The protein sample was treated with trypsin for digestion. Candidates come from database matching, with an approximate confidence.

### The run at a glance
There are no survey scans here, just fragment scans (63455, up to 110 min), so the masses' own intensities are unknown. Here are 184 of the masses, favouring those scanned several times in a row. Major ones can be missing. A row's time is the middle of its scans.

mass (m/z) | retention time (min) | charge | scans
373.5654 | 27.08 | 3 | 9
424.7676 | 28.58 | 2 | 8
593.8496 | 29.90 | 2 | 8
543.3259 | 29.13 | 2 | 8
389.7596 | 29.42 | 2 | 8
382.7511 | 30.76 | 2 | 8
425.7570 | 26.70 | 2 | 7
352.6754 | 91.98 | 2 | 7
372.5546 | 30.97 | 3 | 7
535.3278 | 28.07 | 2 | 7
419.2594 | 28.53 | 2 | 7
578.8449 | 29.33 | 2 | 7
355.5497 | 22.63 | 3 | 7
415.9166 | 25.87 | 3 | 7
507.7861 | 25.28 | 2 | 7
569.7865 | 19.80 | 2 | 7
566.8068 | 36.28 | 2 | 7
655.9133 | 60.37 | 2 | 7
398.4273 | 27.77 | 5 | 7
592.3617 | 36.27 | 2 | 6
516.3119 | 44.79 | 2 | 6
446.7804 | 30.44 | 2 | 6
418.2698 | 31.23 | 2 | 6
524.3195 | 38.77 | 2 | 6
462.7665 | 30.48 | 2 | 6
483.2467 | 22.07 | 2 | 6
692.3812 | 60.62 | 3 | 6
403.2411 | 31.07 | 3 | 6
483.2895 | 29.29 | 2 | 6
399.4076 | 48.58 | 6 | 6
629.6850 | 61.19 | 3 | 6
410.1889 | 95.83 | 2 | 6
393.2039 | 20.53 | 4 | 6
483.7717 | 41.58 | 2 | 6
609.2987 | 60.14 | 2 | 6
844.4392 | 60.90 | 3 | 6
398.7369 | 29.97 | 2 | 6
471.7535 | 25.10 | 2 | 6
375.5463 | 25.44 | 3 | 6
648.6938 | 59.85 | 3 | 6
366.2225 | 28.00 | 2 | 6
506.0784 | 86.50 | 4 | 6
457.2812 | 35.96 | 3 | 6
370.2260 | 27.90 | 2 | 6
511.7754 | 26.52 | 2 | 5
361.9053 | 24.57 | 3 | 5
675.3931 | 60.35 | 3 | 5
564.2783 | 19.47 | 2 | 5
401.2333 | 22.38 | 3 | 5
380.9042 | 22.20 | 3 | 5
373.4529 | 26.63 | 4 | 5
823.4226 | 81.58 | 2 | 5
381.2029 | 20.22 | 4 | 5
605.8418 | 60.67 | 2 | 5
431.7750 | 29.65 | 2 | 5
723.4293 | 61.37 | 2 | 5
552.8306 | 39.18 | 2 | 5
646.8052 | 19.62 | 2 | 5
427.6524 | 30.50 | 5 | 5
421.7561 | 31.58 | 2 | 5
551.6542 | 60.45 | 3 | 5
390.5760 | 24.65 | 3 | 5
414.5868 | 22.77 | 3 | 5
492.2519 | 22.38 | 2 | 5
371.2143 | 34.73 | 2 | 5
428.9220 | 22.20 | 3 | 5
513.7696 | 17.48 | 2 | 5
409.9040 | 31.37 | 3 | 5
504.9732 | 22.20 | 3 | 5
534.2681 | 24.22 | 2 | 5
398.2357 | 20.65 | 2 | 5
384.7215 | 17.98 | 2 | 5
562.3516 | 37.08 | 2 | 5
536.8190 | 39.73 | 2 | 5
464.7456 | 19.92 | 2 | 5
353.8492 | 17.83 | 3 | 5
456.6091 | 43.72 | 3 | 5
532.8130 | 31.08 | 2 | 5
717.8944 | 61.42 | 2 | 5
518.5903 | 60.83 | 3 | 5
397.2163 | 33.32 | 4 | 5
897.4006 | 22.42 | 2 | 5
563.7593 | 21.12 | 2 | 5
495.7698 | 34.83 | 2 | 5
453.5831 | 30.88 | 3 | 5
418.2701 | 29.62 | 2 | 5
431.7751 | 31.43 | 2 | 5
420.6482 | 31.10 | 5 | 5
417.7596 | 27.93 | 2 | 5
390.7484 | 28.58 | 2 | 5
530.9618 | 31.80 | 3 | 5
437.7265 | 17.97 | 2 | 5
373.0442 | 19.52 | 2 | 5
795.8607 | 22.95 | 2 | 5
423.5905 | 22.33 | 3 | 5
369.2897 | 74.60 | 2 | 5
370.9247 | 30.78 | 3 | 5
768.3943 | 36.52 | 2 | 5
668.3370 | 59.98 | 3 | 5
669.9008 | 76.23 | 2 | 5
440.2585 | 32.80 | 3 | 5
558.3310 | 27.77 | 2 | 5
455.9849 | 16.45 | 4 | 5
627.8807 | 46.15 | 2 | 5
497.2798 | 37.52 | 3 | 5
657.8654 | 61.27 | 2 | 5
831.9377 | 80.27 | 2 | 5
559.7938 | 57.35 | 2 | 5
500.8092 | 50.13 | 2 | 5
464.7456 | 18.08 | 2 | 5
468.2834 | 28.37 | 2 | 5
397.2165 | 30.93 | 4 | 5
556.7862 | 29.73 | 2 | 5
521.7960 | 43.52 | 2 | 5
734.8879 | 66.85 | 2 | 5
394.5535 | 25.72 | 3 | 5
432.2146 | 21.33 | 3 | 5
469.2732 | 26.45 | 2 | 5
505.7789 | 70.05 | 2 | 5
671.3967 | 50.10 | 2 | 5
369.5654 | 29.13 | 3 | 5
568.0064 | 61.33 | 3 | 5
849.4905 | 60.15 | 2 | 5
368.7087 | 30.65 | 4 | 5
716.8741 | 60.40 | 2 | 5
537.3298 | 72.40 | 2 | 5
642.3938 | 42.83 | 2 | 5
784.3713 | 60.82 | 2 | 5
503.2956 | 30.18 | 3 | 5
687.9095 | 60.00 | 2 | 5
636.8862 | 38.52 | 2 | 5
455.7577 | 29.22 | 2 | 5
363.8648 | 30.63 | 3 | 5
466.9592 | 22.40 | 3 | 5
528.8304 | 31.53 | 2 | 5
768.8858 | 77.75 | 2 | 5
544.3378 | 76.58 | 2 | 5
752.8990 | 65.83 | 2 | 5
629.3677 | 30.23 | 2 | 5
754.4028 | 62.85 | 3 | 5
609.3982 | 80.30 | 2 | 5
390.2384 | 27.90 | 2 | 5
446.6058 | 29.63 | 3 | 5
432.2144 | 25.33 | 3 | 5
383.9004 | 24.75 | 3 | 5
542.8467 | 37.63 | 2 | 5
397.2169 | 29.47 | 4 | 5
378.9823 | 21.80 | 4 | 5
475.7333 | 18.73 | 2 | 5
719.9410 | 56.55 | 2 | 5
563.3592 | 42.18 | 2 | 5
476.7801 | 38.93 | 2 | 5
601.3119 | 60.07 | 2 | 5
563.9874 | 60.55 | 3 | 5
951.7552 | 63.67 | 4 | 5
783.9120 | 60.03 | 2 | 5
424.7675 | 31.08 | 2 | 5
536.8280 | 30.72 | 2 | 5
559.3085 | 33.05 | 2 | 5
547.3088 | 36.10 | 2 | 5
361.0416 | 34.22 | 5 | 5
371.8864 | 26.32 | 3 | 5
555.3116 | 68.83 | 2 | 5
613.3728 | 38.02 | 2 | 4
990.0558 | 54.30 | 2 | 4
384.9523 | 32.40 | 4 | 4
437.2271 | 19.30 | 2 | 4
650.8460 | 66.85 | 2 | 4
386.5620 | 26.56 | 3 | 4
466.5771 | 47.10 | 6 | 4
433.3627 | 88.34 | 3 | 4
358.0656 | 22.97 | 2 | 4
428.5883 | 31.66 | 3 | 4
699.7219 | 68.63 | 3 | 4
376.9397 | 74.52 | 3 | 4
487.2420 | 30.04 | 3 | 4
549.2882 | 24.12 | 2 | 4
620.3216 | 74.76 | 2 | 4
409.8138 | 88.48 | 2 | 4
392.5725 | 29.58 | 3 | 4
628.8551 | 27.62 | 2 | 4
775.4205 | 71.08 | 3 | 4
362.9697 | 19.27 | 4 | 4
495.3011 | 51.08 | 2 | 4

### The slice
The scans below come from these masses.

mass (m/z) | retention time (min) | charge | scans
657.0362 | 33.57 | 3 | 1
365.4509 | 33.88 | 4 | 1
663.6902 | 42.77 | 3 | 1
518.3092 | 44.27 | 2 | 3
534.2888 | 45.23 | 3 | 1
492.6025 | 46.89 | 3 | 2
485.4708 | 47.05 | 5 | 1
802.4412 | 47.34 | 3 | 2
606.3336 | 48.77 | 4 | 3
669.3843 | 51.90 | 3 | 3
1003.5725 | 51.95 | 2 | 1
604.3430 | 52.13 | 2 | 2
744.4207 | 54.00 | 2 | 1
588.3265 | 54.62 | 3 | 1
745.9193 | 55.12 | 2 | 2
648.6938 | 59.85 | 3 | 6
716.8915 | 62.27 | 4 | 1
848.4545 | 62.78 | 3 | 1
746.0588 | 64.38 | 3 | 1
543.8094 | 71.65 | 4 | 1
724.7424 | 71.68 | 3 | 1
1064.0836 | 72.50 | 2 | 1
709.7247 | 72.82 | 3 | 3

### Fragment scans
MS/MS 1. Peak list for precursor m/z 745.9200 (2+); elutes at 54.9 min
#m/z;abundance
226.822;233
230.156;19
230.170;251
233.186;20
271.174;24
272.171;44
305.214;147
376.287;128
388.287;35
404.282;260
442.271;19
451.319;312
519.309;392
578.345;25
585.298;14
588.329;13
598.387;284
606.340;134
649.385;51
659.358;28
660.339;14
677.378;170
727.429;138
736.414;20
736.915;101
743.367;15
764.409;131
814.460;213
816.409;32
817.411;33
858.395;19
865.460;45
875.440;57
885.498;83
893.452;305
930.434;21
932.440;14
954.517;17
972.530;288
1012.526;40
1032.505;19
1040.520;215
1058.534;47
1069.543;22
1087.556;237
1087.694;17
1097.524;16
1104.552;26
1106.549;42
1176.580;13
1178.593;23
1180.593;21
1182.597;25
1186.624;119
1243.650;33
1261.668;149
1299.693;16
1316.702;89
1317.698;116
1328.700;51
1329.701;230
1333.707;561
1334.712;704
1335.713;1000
Annotation: 305.214: tag ion | 376.287: a1 | 404.282: b1 | 451.319: y1 | 519.309: b2 | 578.345: a3 | 588.329: b3-H2O | 598.387: y2 | 606.340: b3 | 649.385: a4 | 677.378: b4 | 727.429: y3 | 736.414: a5 | 736.915: precursor-H2O++ | 764.409: b5 | 814.460: y4 | 865.460: a6 | 875.440: b6-H2O | 885.498: y5 | 893.452: b6 | 954.517: y6-H2O | 972.530: y6 | 1012.526: a7 | 1040.520: b7 | 1069.543: y7-H2O | 1087.556: y7
Peptide call: (tmtpro)-VDSASEFK(tmtpro), probability 0.99

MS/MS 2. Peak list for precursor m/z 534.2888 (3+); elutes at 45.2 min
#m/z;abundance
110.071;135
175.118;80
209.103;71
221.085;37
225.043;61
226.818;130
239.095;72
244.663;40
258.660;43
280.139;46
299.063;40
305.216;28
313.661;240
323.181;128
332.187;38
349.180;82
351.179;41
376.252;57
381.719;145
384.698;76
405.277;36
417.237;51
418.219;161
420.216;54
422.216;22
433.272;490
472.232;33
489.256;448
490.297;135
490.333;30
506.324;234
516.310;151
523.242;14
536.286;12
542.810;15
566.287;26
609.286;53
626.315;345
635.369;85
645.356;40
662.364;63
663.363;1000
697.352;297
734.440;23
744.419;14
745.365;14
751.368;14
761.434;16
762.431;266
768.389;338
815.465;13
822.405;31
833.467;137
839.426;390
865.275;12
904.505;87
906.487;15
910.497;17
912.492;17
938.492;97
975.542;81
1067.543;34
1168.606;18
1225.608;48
Annotation: 110.071: H immonium | 175.118: y1 | 209.103: int AH | 280.139: int AAH | 305.216: tag ion | 313.661: y5++ | 349.180: y6++ | 351.179: int AAAH | 376.252: b1 | 384.698: y7++ | 405.277: a2 | 418.219: y3 | 420.216: y8++ | 433.272: b2 | 472.232: y4-NH3 | 489.256: y4 | 506.324: a3 | 516.310: b3-H2O | 609.286: y5-NH3 | 626.315: y5 | 635.369: a4 | 645.356: b4-H2O | 663.363: b4 | 697.352: y6 | 734.440: a5 | 744.419: b5-H2O | 751.368: y7-NH3 | 762.431: b5 | 768.389: y7 | 815.465: b6-H2O | 822.405: y8-NH3 | 833.467: b6 | 839.426: y8 | 904.505: b7 | 938.492: y9 | 975.542: b8 | 1067.543: y10 | 1225.608: y12
Peptide call: (tmtpro)-AGTEVAAAHAGWR, probability 0.99

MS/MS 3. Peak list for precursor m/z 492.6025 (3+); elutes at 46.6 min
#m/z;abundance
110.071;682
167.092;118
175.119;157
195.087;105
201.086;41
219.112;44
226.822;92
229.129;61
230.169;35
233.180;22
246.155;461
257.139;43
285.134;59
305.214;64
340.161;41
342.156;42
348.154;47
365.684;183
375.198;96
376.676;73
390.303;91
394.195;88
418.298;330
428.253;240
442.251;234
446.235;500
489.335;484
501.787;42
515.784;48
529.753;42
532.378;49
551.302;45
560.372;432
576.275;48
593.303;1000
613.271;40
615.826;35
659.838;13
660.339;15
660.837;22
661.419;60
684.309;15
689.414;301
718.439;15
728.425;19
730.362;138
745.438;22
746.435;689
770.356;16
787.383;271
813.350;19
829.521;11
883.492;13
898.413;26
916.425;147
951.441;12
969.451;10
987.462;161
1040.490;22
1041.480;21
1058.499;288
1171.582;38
Annotation: 110.071: H immonium | 167.092: int GH-CO | 175.119: y1 | 195.087: int GH | 201.086: int AE | 219.112: int FA | 229.129: y2-NH3 | 246.155: y2 | 257.139: int HF-CO | 285.134: int HF | 305.214: tag ion | 342.156: int GHF | 348.154: int FAE | 365.684: y6++ | 375.198: y3 | 390.303: a1 | 394.195: y7++ | 418.298: b1 | 442.251: b6++ | 446.235: y4 | 489.335: b2 | 515.784: b7++ | 529.753: y10++ | 532.378: a3 | 551.302: b8++ | 560.372: b3 | 576.275: y5-NH3 | 593.303: y5 | 615.826: b9++ | 661.419: a4 | 689.414: b4 | 718.439: a5 | 728.425: b5-H2O | 730.362: y6 | 746.435: b5 | 770.356: y7-NH3 | 787.383: y7 | 883.492: b6 | 898.413: y8-H2O | 916.425: y8 | 969.451: y9-H2O | 987.462: y9 | 1040.490: y10-H2O | 1041.480: y10-NH3 | 1058.499: y10
Peptide call: (tmtpro)-LAAEGHFAEAR, probability 0.99

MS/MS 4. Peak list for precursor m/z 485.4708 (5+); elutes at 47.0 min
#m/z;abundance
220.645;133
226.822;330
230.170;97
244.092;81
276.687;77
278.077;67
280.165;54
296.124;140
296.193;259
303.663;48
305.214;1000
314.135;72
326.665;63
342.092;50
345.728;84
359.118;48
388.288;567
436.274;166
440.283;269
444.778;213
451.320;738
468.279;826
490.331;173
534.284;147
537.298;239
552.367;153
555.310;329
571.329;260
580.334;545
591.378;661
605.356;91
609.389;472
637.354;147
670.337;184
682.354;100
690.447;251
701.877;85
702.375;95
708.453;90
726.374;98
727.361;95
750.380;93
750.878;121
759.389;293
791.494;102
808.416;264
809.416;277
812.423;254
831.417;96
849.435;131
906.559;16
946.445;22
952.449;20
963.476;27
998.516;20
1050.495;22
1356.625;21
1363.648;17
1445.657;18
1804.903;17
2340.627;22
Annotation: 244.092: int NE | 276.687: y2++ | 296.124: int DPT-H2O | 296.193: y3-H2O++ | 305.214: tag ion | 314.135: int DPT | 345.728: y4-H2O++ | 359.118: int NED | 440.283: a1 | 444.778: y6-H2O++ | 451.320: y1 | 468.279: b1 | 490.331: int GK(tmtpro) | 537.298: b2-H2O | 552.367: y2 | 555.310: b2 | 571.329: b5-H2O++ | 580.334: b5++ | 591.378: y3-H2O | 605.356: int N(deam)GK(tmtpro) | 609.389: y3 | 637.354: b6++ | 670.337: b3 | 690.447: y4-H2O | 701.877: b7++ | 702.375: b7++ 13C | 708.453: y4 | 727.361: b4 | 750.380: b8-H2O++ | 750.878: b8-NH3++ | 759.389: b8++ | 791.494: y5-H2O | 849.435: b10-H2O++ | 906.559: y6
Peptide call: (tmtpro)-YSN(deam)GK(tmtpro)NEDPTVGTK(tmtpro), probability 0.99

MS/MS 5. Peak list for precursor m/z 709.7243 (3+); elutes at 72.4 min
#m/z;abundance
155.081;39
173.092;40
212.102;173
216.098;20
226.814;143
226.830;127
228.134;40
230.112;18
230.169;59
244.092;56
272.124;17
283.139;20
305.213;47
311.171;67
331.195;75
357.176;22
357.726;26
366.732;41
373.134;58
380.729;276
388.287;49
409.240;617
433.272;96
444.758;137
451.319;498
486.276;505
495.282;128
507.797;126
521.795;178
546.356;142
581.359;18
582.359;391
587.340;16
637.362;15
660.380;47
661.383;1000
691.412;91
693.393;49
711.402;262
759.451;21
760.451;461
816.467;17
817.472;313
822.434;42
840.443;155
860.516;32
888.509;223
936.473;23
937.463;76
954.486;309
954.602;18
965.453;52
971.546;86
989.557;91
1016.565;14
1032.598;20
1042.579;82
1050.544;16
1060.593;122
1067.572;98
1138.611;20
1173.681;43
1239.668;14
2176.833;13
Annotation: 155.081: int AT-H2O | 173.092: int AT | 212.102: int GAT-H2O | 216.098: int NE-CO | 228.134: int IN | 230.112: int GAT | 244.092: int NE | 272.124: int DVG | 305.213: tag ion | 357.176: int INE | 373.134: int NEE | 433.272: b2 | 451.319: y1 | 546.356: b3 | 582.359: y2 | 661.383: b4 | 693.393: y3-H2O | 711.402: y3 | 760.451: b5 | 817.472: b6 | 822.434: y4-H2O | 840.443: y4 | 860.516: a7 | 888.509: b7 | 936.473: y5-H2O | 937.463: y5-NH3 | 954.486: y5 | 971.546: b8-H2O | 989.557: b8 | 1032.598: a9 | 1042.579: b9-H2O | 1050.544: y6-NH3 | 1060.593: b9 | 1067.572: y6 | 1138.611: y7 | 1173.681: b10
Peptide call: (tmtpro)-GALDVGATAINEEMK(tmtpro), probability 0.99

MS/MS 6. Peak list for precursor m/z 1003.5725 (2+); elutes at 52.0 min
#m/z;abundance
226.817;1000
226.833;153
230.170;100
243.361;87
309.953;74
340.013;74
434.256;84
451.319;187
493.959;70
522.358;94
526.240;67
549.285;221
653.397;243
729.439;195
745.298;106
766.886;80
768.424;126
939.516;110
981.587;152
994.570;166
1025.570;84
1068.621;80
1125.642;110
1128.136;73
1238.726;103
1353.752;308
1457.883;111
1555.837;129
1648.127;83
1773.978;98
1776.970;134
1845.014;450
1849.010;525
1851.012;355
Annotation: 434.256: b1 | 451.319: y1 | 522.358: y2 | 549.285: b2 | 653.397: y3 | 729.439: y8++ | 768.424: y4 | 981.587: b3 | 994.570: precursor-H2O++ | 1025.570: y7 | 1068.621: b4 | 1125.642: b5 | 1238.726: b6 | 1353.752: b7 | 1457.883: y8 | 1555.837: b9
Peptide call: (tmtpro)-EDK(tmtpro)SGIDMAK(tmtpro), probability 0.99

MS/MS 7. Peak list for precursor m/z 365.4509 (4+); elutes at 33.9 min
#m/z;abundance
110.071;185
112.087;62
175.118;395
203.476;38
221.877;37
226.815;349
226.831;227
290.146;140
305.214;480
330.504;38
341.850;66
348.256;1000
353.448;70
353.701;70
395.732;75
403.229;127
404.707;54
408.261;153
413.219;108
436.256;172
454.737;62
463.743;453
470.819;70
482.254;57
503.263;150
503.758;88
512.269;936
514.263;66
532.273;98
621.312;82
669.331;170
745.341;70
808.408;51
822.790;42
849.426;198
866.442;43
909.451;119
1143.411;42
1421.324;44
Annotation: 110.071: H immonium | 112.087: R-NH3 immonium | 175.118: y1 | 290.146: y2 | 305.214: tag ion | 341.850: y8+++ | 395.732: b4++ | 403.229: y3 | 404.707: y6-NH3++ | 408.261: a1 | 413.219: y6++ | 436.256: b1 | 454.737: y7-H2O++ | 463.743: y7++ | 503.263: y8-H2O++ | 503.758: y8-NH3++ | 512.269: y8++ | 514.263: y4-H2O | 532.273: y4 | 621.312: int PTRHE | 669.331: y5 | 808.408: y6-NH3 | 909.451: y7-NH3
Peptide call: (tmtpro)-MPTRHELDR, probability 0.99

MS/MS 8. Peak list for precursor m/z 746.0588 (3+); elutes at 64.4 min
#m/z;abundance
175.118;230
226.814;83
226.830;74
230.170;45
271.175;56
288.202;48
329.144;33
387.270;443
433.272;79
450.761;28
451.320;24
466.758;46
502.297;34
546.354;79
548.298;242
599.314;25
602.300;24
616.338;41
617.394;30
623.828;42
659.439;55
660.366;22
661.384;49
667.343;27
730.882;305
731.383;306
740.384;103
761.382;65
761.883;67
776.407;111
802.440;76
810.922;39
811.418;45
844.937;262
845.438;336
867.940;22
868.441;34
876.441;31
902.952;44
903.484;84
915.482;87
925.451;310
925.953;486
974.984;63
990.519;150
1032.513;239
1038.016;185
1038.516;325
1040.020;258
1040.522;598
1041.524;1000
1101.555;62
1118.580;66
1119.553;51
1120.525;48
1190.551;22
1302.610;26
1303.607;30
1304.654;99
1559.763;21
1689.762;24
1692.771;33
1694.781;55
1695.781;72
Annotation: 175.118: y1 | 271.175: y2-NH3 | 288.202: y2 | 329.144: int VND | 387.270: y3 | 433.272: b1 | 466.758: b5++ | 502.297: y4 | 548.298: b2 | 599.314: y5-NH3 | 616.338: y5 | 623.828: b7++ | 661.384: b3 | 667.343: b8++ | 730.882: y12++ | 731.383: y12++ 13C | 740.384: precursor-NH3+++ | 761.382: b10++ | 761.883: b10++ 13C | 776.407: b4 | 802.440: y7 | 810.922: b11++ | 811.418: b11++ 13C | 844.937: y14++ | 845.438: y14++ 13C | 867.940: b12++ | 868.441: b12++ 13C | 903.484: y8 | 915.482: b5-NH3 | 925.451: b13++ | 925.953: b13++ 13C | 974.984: b14++ | 990.519: y9 | 1101.555: b6-NH3 | 1118.580: b6 | 1304.654: y11
Peptide call: (tmtpro)-QDIDRWQSTSVNDVLR, probability 0.99

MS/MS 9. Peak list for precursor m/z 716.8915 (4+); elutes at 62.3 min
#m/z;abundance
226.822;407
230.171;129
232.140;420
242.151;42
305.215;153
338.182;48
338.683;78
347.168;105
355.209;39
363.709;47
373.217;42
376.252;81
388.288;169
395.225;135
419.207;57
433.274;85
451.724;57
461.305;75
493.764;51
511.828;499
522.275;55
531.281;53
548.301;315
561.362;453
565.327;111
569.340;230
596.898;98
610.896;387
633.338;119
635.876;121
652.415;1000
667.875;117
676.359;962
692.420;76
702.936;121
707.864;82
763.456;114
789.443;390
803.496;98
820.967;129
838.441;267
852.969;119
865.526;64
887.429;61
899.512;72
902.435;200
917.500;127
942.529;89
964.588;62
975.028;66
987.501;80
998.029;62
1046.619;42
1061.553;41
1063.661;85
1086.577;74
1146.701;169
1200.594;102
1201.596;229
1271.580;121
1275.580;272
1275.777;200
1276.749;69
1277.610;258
Annotation: 305.215: tag ion | 355.209: y3-CH4SO | 376.252: b1 | 419.207: y3 | 433.274: b2 | 451.724: y8++ | 548.301: b3 | 569.340: y5-CH4SO | 633.338: y5 | 635.876: y9-CH4SO++ | 667.875: y9++ | 676.359: b4 | 789.443: b5 | 820.967: y13-CH4SO++ | 838.441: y8-CH4SO | 852.969: y13++ | 902.435: y8 | 917.500: b6 | 987.501: b7-NH3 | 1061.553: b8 | 1086.577: y18-NH3++
Peptide call: (tmtpro)-AGDQIQSGVDAAIK(tmtpro)PGN(deam)TLPM(ox)R, probability 0.90

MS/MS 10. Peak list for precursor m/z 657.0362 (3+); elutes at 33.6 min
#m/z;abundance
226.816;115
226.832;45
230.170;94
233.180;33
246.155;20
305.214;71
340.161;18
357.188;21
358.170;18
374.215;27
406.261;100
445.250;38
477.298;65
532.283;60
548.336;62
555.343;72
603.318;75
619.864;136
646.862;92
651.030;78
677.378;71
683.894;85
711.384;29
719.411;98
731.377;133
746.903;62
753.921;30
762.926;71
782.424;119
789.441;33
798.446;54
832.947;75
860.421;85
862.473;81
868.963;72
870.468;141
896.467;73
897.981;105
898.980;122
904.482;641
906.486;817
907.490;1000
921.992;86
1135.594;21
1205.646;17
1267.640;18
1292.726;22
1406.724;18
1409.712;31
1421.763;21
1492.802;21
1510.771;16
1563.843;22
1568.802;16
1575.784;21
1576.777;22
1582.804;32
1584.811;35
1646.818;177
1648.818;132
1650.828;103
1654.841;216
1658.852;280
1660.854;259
Annotation: 246.155: y2 | 305.214: tag ion | 357.188: y3-NH3 | 358.170: int QASA | 374.215: y3 | 406.261: b1 | 445.250: y4 | 477.298: b2 | 532.283: y5 | 548.336: b3 | 555.343: b5++ | 603.318: y6 | 619.864: b6++ | 646.862: y9++ | 651.030: precursor-H2O+++ | 677.378: b4 | 683.894: b7++ | 711.384: y10++ | 719.411: b8++ | 731.377: y7 | 746.903: y11++ | 753.921: b9-H2O++ | 762.926: b9++ | 782.424: y12++ | 789.441: b10-H2O++ | 798.446: b10++ | 860.421: y8 | 862.473: b11++ | 1292.726: y9 | 1421.763: y10 | 1492.802: y11 | 1563.843: y12
Peptide call: (tmtpro)-TAAEK(tmtpro)EQASAQAR, probability 0.99

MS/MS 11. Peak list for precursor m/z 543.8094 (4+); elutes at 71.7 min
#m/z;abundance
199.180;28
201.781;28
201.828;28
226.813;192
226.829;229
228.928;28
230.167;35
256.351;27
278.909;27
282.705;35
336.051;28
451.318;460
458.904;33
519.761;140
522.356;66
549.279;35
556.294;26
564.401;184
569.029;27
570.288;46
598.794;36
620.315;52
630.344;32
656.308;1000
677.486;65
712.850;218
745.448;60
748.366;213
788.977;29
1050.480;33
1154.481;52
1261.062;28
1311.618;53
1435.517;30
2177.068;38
Annotation: 282.705: y2++ | 451.318: y1 | 519.761: b6++ | 564.401: y2 | 570.288: b7++ | 598.794: b8++ | 630.344: b3-NH3 | 656.308: b9++ | 677.486: y3 | 712.850: b10++ | 748.366: b11++ | 1311.618: b9
Peptide call: (tmtpro)-RGEEFDTGDIALIK(tmtpro), probability 0.99

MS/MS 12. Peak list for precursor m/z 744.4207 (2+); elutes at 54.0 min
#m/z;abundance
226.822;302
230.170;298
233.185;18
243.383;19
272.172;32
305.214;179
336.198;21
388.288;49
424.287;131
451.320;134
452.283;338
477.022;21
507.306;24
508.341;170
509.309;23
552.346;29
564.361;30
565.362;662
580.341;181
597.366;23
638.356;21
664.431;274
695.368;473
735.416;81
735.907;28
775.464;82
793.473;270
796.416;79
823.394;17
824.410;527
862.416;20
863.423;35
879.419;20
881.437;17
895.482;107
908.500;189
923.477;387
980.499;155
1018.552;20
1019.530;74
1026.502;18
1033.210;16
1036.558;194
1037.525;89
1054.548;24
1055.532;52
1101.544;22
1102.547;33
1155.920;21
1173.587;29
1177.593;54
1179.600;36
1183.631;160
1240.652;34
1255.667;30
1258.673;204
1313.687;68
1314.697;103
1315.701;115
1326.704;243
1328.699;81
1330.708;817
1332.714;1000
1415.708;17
Annotation: 305.214: tag ion | 424.287: a1 | 451.320: y1 | 452.283: b1 | 508.341: y2 | 552.346: a2 | 565.362: y3 | 580.341: b2 | 664.431: y4 | 695.368: b3 | 735.416: precursor-H2O++ | 735.907: precursor-NH3++ | 775.464: y5-H2O | 793.473: y5 | 796.416: a4 | 824.410: b4 | 895.482: a5 | 908.500: y6 | 923.477: b5 | 980.499: b6 | 1018.552: y7-H2O | 1036.558: y7 | 1037.525: b7
Peptide call: (tmtpro)-FQDEVGGK(tmtpro), probability 0.99

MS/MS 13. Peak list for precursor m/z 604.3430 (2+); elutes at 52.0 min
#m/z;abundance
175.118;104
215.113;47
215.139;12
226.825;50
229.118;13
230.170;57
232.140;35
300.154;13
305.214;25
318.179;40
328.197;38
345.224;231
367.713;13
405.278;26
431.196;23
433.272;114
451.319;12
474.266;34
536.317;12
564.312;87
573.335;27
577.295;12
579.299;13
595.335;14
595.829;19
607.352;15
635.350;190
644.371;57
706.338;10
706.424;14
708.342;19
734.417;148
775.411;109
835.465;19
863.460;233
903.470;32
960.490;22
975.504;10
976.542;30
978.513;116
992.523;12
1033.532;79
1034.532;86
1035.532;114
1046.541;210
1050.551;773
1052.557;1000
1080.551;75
Annotation: 175.118: y1 | 215.113: y2-NH3 | 232.140: y2 | 300.154: int AVE | 305.214: tag ion | 328.197: y3-NH3 | 345.224: y3 | 405.278: a1 | 431.196: int MAVE | 433.272: b1 | 474.266: y4 | 536.317: a2 | 564.312: b2 | 573.335: y5 | 595.335: precursor-H2O++ | 595.829: precursor-NH3++ | 607.352: a3 | 635.350: b3 | 644.371: y6 | 706.424: a4 | 734.417: b4 | 775.411: y7 | 835.465: a5 | 863.460: b5 | 976.542: b6
Peptide call: (tmtpro)-QMAVEIGR, probability 0.99

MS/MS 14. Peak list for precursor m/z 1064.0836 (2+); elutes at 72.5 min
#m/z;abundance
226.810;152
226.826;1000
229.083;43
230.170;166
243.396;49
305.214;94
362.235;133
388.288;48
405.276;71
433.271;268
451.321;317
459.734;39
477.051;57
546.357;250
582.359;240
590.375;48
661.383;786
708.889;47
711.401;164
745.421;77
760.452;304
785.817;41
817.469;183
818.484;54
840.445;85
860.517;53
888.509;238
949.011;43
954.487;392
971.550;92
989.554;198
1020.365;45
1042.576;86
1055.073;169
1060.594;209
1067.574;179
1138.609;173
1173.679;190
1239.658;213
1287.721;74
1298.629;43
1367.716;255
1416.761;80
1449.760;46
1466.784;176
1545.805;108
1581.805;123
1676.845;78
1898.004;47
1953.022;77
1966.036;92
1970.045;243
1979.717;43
Same neutral mass as scan 5, in a different charge state and at about the same time. Recurring here: that scan's b10, y1, y2, y3, y4, y5, y6 and y7.
Annotation: 305.214: tag ion | 362.235: b1 | 405.276: a2 | 433.271: b2 | 451.321: y1 | 546.357: b3 | 582.359: y2 | 661.383: b4 | 711.401: y3 | 760.452: b5 | 817.469: b6 | 840.445: y4 | 860.517: a7 | 888.509: b7 | 954.487: y5 | 971.550: b8-H2O | 989.554: b8 | 1042.576: b9-H2O | 1055.073: precursor-H2O++ | 1060.594: b9 | 1067.574: y6 | 1138.609: y7 | 1173.679: b10 | 1239.658: y8 | 1287.721: b11 | 1367.716: y10 | 1416.761: b12 | 1449.760: y11-NH3 | 1466.784: y11 | 1545.805: b13 | 1581.805: y12 | 1676.845: b14
Peptide call: (tmtpro)-GALDVGATAINEEMK(tmtpro), probability 0.99

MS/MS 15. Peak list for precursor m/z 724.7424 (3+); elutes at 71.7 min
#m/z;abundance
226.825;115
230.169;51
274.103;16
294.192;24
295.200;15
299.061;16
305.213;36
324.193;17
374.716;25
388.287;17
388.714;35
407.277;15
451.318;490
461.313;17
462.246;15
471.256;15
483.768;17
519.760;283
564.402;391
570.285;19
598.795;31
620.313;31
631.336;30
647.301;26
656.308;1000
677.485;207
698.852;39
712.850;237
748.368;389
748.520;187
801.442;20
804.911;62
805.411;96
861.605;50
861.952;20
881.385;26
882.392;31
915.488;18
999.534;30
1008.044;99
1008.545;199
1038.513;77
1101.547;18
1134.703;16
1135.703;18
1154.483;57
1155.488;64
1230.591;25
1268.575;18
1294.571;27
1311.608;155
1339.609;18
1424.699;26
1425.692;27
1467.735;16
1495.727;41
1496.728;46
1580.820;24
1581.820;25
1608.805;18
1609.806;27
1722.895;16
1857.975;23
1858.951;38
Same neutral mass as scan 11, in a different charge state and at about the same time. The peaks in common include scan 11's b8++, b9, b9++, b10++, b11++, y1, y2 and y3.
Annotation: 274.103: int DTG | 305.213: tag ion | 324.193: b3++ | 388.714: b4++ | 451.318: y1 | 461.313: b1 | 462.246: b5++ | 519.760: b6++ | 564.402: y2 | 570.285: b7++ | 598.795: b8++ | 647.301: b9-H2O++ | 656.308: b9++ | 677.485: y3 | 712.850: b10++ | 748.368: b11++ | 748.520: y4 | 804.911: b12++ | 805.411: b12++ 13C | 861.605: y5 | 1038.513: b6 | 1134.703: y8 | 1135.703: y8 13C | 1294.571: b9-NH3 | 1311.608: b9 | 1424.699: b10 | 1425.692: b10 13C | 1467.735: a11 | 1495.727: b11 | 1496.728: b11 13C | 1580.820: a12 | 1581.820: a12 13C | 1608.805: b12 | 1609.806: b12 13C
Peptide call: (tmtpro)-RGEEFDTGDIALIK(tmtpro), probability 0.99

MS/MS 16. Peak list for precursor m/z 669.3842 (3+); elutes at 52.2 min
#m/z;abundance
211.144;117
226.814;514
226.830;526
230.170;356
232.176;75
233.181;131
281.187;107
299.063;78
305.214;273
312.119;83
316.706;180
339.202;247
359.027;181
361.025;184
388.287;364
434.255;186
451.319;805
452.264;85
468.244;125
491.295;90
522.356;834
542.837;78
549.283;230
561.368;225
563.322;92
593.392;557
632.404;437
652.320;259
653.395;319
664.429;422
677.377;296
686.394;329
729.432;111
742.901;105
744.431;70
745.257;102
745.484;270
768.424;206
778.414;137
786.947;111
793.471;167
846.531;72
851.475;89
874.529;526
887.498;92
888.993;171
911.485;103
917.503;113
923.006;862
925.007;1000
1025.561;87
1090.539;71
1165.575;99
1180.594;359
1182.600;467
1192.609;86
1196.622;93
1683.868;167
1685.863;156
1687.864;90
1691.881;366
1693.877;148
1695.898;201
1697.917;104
Same neutral mass as scan 6, at another charge and at about the same time. The peaks in common include that scan's b1, b2, y1, y2, y3, y4, y7 and y8++.
Annotation: 305.214: tag ion | 434.255: b1 | 451.319: y1 | 491.295: b3++ | 522.356: y2 | 549.283: b2 | 563.322: b5++ | 653.395: y3 | 677.377: b7++ | 729.432: y8++ | 742.901: b8++ | 768.424: y4 | 778.414: b9++ | 786.947: y9++ | 1025.561: y7
Peptide call: (tmtpro)-EDK(tmtpro)SGIDMAK(tmtpro), probability 0.99

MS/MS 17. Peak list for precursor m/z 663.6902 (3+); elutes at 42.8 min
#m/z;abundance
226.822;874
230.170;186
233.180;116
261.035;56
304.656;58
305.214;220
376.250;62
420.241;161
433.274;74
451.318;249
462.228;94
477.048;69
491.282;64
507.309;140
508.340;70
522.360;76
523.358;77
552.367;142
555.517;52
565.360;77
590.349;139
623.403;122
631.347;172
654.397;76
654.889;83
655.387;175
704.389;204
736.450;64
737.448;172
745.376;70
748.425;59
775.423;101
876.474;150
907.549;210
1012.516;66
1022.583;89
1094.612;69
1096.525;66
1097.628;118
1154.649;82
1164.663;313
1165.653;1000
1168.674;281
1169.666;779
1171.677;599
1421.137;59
Annotation: no assignments
Peptide call: no confident match

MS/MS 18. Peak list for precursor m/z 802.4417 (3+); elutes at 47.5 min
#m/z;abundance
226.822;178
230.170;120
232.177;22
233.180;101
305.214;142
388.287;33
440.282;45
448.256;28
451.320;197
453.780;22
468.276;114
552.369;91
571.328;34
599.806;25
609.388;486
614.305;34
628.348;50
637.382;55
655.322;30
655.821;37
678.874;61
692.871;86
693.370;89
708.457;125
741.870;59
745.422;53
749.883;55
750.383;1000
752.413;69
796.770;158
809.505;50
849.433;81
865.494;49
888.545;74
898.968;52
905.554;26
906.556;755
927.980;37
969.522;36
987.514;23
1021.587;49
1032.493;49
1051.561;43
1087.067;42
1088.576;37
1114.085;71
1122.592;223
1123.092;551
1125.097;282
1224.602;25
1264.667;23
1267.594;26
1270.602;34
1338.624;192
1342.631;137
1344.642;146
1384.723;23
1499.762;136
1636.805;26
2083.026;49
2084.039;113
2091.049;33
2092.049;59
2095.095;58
Relative to scan 4, this peptide measures about 18.01 Da lighter. The peaks in common include scan 4's b1, y1, y2, y3, y4 and y6. Moved by the same mass, divided by the ion's charge: scan 4's b5++ to 571.328, b6++ to 628.348, b7++ to 692.871, b8++ to 750.383.
Annotation: 305.214: tag ion | 440.282: a1 | 451.320: y1 | 453.780: y6++ | 468.276: b1 | 552.369: y2 | 571.328: b5++ | 609.388: y3 | 628.348: b6++ | 692.871: b7++ | 693.370: b7++ 13C | 708.457: y4 | 741.870: b8-NH3++ | 750.383: b8++ | 796.770: precursor-NH3+++ | 809.505: y5 | 849.433: b10++ | 888.545: y6-H2O | 898.968: b11++ | 906.556: y6 | 969.522: y13++ | 1021.587: y7 | 1264.667: y9 | 1384.723: b7 | 1499.762: b8
Peptide call: (tmtpro)-YSN(-nh3)GK(tmtpro)NEDPTVGTK(tmtpro), probability 0.70

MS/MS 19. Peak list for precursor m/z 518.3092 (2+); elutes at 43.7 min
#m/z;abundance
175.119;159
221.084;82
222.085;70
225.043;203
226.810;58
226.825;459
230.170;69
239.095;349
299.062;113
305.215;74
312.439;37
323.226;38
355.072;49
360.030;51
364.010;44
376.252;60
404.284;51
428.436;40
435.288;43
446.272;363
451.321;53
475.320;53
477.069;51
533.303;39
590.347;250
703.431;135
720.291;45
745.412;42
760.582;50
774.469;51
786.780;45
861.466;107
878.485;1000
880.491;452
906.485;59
Annotation: 175.119: y1 | 305.215: tag ion | 376.252: b1 | 446.272: y4 | 475.320: b2 | 590.347: b3 | 703.431: b4 | 774.469: b5
Peptide call: (tmtpro)-AVDLASR, probability 0.85

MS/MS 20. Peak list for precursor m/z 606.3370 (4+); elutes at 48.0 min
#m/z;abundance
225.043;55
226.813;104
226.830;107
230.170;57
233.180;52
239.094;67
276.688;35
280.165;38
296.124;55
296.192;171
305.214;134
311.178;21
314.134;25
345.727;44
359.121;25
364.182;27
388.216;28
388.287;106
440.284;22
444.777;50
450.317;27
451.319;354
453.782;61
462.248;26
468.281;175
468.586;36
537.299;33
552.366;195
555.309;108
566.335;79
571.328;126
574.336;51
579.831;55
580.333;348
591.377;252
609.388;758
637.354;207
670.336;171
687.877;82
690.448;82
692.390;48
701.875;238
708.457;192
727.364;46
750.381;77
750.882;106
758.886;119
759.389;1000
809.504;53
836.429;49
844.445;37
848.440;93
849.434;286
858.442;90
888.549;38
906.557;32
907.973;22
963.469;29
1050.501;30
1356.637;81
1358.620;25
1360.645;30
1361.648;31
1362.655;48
Against scan 4, the neutral mass is about 1.00 Da lighter. Shared peaks include that scan's b1, b2, y1, y2, y2++, y3, y4 and y6.
Annotation: 276.688: y2++ | 296.124: int DPT-H2O | 296.192: y3-H2O++ | 305.214: tag ion | 314.134: int DPT | 345.727: y4-H2O++ | 359.121: int NED | 440.284: a1 | 444.777: y6-H2O++ | 451.319: y1 | 453.782: y6++ | 468.281: b1 | 537.299: b2-H2O | 552.366: y2 | 555.309: b2 | 571.328: b5-NH3++ | 591.377: y3-H2O | 609.388: y3 | 690.448: y4-H2O | 708.457: y4 | 750.381: b8-NH3++ | 750.882: b8-NH3++ 13C | 809.504: y5 | 849.434: b10-NH3++ | 888.549: y6-H2O | 906.557: y6
Peptide call: (tmtpro)-YSNGK(tmtpro)NEDPTVGTK(tmtpro), probability 0.99

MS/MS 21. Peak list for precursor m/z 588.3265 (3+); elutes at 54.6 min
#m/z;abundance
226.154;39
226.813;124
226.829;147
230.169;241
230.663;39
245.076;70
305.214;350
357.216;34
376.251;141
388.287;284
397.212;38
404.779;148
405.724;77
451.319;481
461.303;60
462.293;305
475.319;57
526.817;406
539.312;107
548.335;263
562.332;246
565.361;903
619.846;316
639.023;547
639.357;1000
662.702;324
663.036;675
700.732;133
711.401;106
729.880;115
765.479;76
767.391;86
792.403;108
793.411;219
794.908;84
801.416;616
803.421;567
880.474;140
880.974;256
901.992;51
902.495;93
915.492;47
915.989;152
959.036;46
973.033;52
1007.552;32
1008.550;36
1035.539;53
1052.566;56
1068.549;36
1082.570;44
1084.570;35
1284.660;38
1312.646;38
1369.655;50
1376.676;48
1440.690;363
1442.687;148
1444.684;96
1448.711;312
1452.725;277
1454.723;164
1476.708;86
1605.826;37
Annotation: 305.214: tag ion | 376.251: b1 | 397.212: b4-NH3++ | 405.724: b4++ | 451.319: y1 | 539.312: b2 | 711.401: y3 | 793.411: b4-NH3 | 1035.539: b6-NH3 | 1052.566: b6 | 1068.549: y6 | 1284.660: a8 | 1312.646: b8
Peptide call: (tmtpro)-AYRDLEMEK(tmtpro), probability 0.90

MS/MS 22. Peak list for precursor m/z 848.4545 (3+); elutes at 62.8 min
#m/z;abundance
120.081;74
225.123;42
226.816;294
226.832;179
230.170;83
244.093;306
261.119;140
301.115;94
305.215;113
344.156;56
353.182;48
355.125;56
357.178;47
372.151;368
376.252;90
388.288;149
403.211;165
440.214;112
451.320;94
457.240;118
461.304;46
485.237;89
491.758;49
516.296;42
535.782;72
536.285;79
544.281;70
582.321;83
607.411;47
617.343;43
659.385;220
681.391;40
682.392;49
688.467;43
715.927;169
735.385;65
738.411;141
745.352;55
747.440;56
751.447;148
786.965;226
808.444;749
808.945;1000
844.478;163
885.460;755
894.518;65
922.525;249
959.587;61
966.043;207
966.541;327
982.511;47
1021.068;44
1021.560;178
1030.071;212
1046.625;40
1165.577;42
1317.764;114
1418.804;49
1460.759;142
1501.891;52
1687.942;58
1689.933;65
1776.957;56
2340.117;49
Annotation: 244.093: b3 | 301.115: int GDQ | 305.215: tag ion | 344.156: a4 | 355.125: b4-NH3 | 357.178: int DQI | 372.151: b4 | 403.211: y3 | 457.240: a5 | 485.237: b5 | 516.296: y4 | 617.343: y5 | 659.385: y9++ | 688.467: int AAIK(tmtpro) | 715.927: y10++ | 751.447: y11++ | 786.965: y12++ | 844.478: y13++ | 885.460: y8 | 922.525: y15++ | 966.043: y16++ | 966.541: y16++ 13C | 1021.068: y17-H2O++ | 1021.560: y17-NH3++ | 1030.071: y17++ | 1317.764: y9 | 1501.891: y11 | 1687.942: y13
Peptide call: AGDQIQSGVDAAIK(tmtpro)PGNTLPMR, probability 0.99

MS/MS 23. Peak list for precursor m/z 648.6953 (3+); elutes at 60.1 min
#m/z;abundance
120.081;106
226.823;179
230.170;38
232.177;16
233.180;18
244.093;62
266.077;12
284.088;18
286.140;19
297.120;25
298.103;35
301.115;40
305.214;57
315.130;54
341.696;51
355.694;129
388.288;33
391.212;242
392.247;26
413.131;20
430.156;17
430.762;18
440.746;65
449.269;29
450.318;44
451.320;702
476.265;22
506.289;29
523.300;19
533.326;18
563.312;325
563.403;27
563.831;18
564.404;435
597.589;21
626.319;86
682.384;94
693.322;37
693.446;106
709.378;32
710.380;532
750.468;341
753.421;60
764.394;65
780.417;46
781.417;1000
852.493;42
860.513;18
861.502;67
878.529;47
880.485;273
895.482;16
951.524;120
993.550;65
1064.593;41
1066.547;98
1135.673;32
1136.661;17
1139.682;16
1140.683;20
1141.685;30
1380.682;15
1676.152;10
Annotation: 120.081: F immonium | 244.093: int DQ | 286.140: int VAD | 301.115: int DQG | 305.214: tag ion | 315.130: int ADQ | 392.247: b1 | 430.156: int DQGE | 430.762: y5-H2O++ | 449.269: b2 | 451.320: y1 | 506.289: b3 | 563.312: b4 | 564.404: y2 | 682.384: y10-H2O++ | 693.446: y3 | 710.380: b5 | 750.468: y4 | 753.421: a6 | 781.417: b6 | 852.493: a7 | 860.513: y5-H2O | 861.502: y5-NH3 | 878.529: y5 | 880.485: b7 | 951.524: b8 | 993.550: y6 | 1064.593: y7 | 1066.547: b9 | 1380.682: b12
Peptide call: (tmtpro)-SGGGFAVADQGEIK(tmtpro), probability 0.99

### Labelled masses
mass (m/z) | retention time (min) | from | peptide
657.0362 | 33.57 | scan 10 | (tmtpro)-TAAEK(tmtpro)EQASAQAR
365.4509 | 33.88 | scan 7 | (tmtpro)-MPTRHELDR
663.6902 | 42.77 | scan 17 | unknown
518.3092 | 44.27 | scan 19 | (tmtpro)-AVDLASR
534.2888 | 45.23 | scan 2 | (tmtpro)-AGTEVAAAHAGWR
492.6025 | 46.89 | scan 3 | (tmtpro)-LAAEGHFAEAR
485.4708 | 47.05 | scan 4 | (tmtpro)-YSN(deam)GK(tmtpro)NEDPTVGTK(tmtpro)
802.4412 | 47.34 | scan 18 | (tmtpro)-YSN(-nh3)GK(tmtpro)NEDPTVGTK(tmtpro) (uncertain)
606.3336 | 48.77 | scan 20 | (tmtpro)-YSNGK(tmtpro)NEDPTVGTK(tmtpro)
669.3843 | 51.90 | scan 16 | (tmtpro)-EDK(tmtpro)SGIDMAK(tmtpro)
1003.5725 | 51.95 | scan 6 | (tmtpro)-EDK(tmtpro)SGIDMAK(tmtpro)
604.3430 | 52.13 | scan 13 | (tmtpro)-QMAVEIGR
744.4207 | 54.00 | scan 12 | (tmtpro)-FQDEVGGK(tmtpro)
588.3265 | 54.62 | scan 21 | (tmtpro)-AYRDLEMEK(tmtpro)
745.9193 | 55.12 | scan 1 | (tmtpro)-VDSASEFK(tmtpro)
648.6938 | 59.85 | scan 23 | (tmtpro)-SGGGFAVADQGEIK(tmtpro)
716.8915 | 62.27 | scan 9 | (tmtpro)-AGDQIQSGVDAAIK(tmtpro)PGN(deam)TLPM(ox)R
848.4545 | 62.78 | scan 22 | AGDQIQSGVDAAIK(tmtpro)PGNTLPMR
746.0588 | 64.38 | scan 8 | (tmtpro)-QDIDRWQSTSVNDVLR
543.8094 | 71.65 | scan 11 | (tmtpro)-RGEEFDTGDIALIK(tmtpro)
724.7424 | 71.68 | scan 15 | (tmtpro)-RGEEFDTGDIALIK(tmtpro)
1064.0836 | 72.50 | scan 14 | (tmtpro)-GALDVGATAINEEMK(tmtpro)
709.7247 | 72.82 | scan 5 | (tmtpro)-GALDVGATAINEEMK(tmtpro)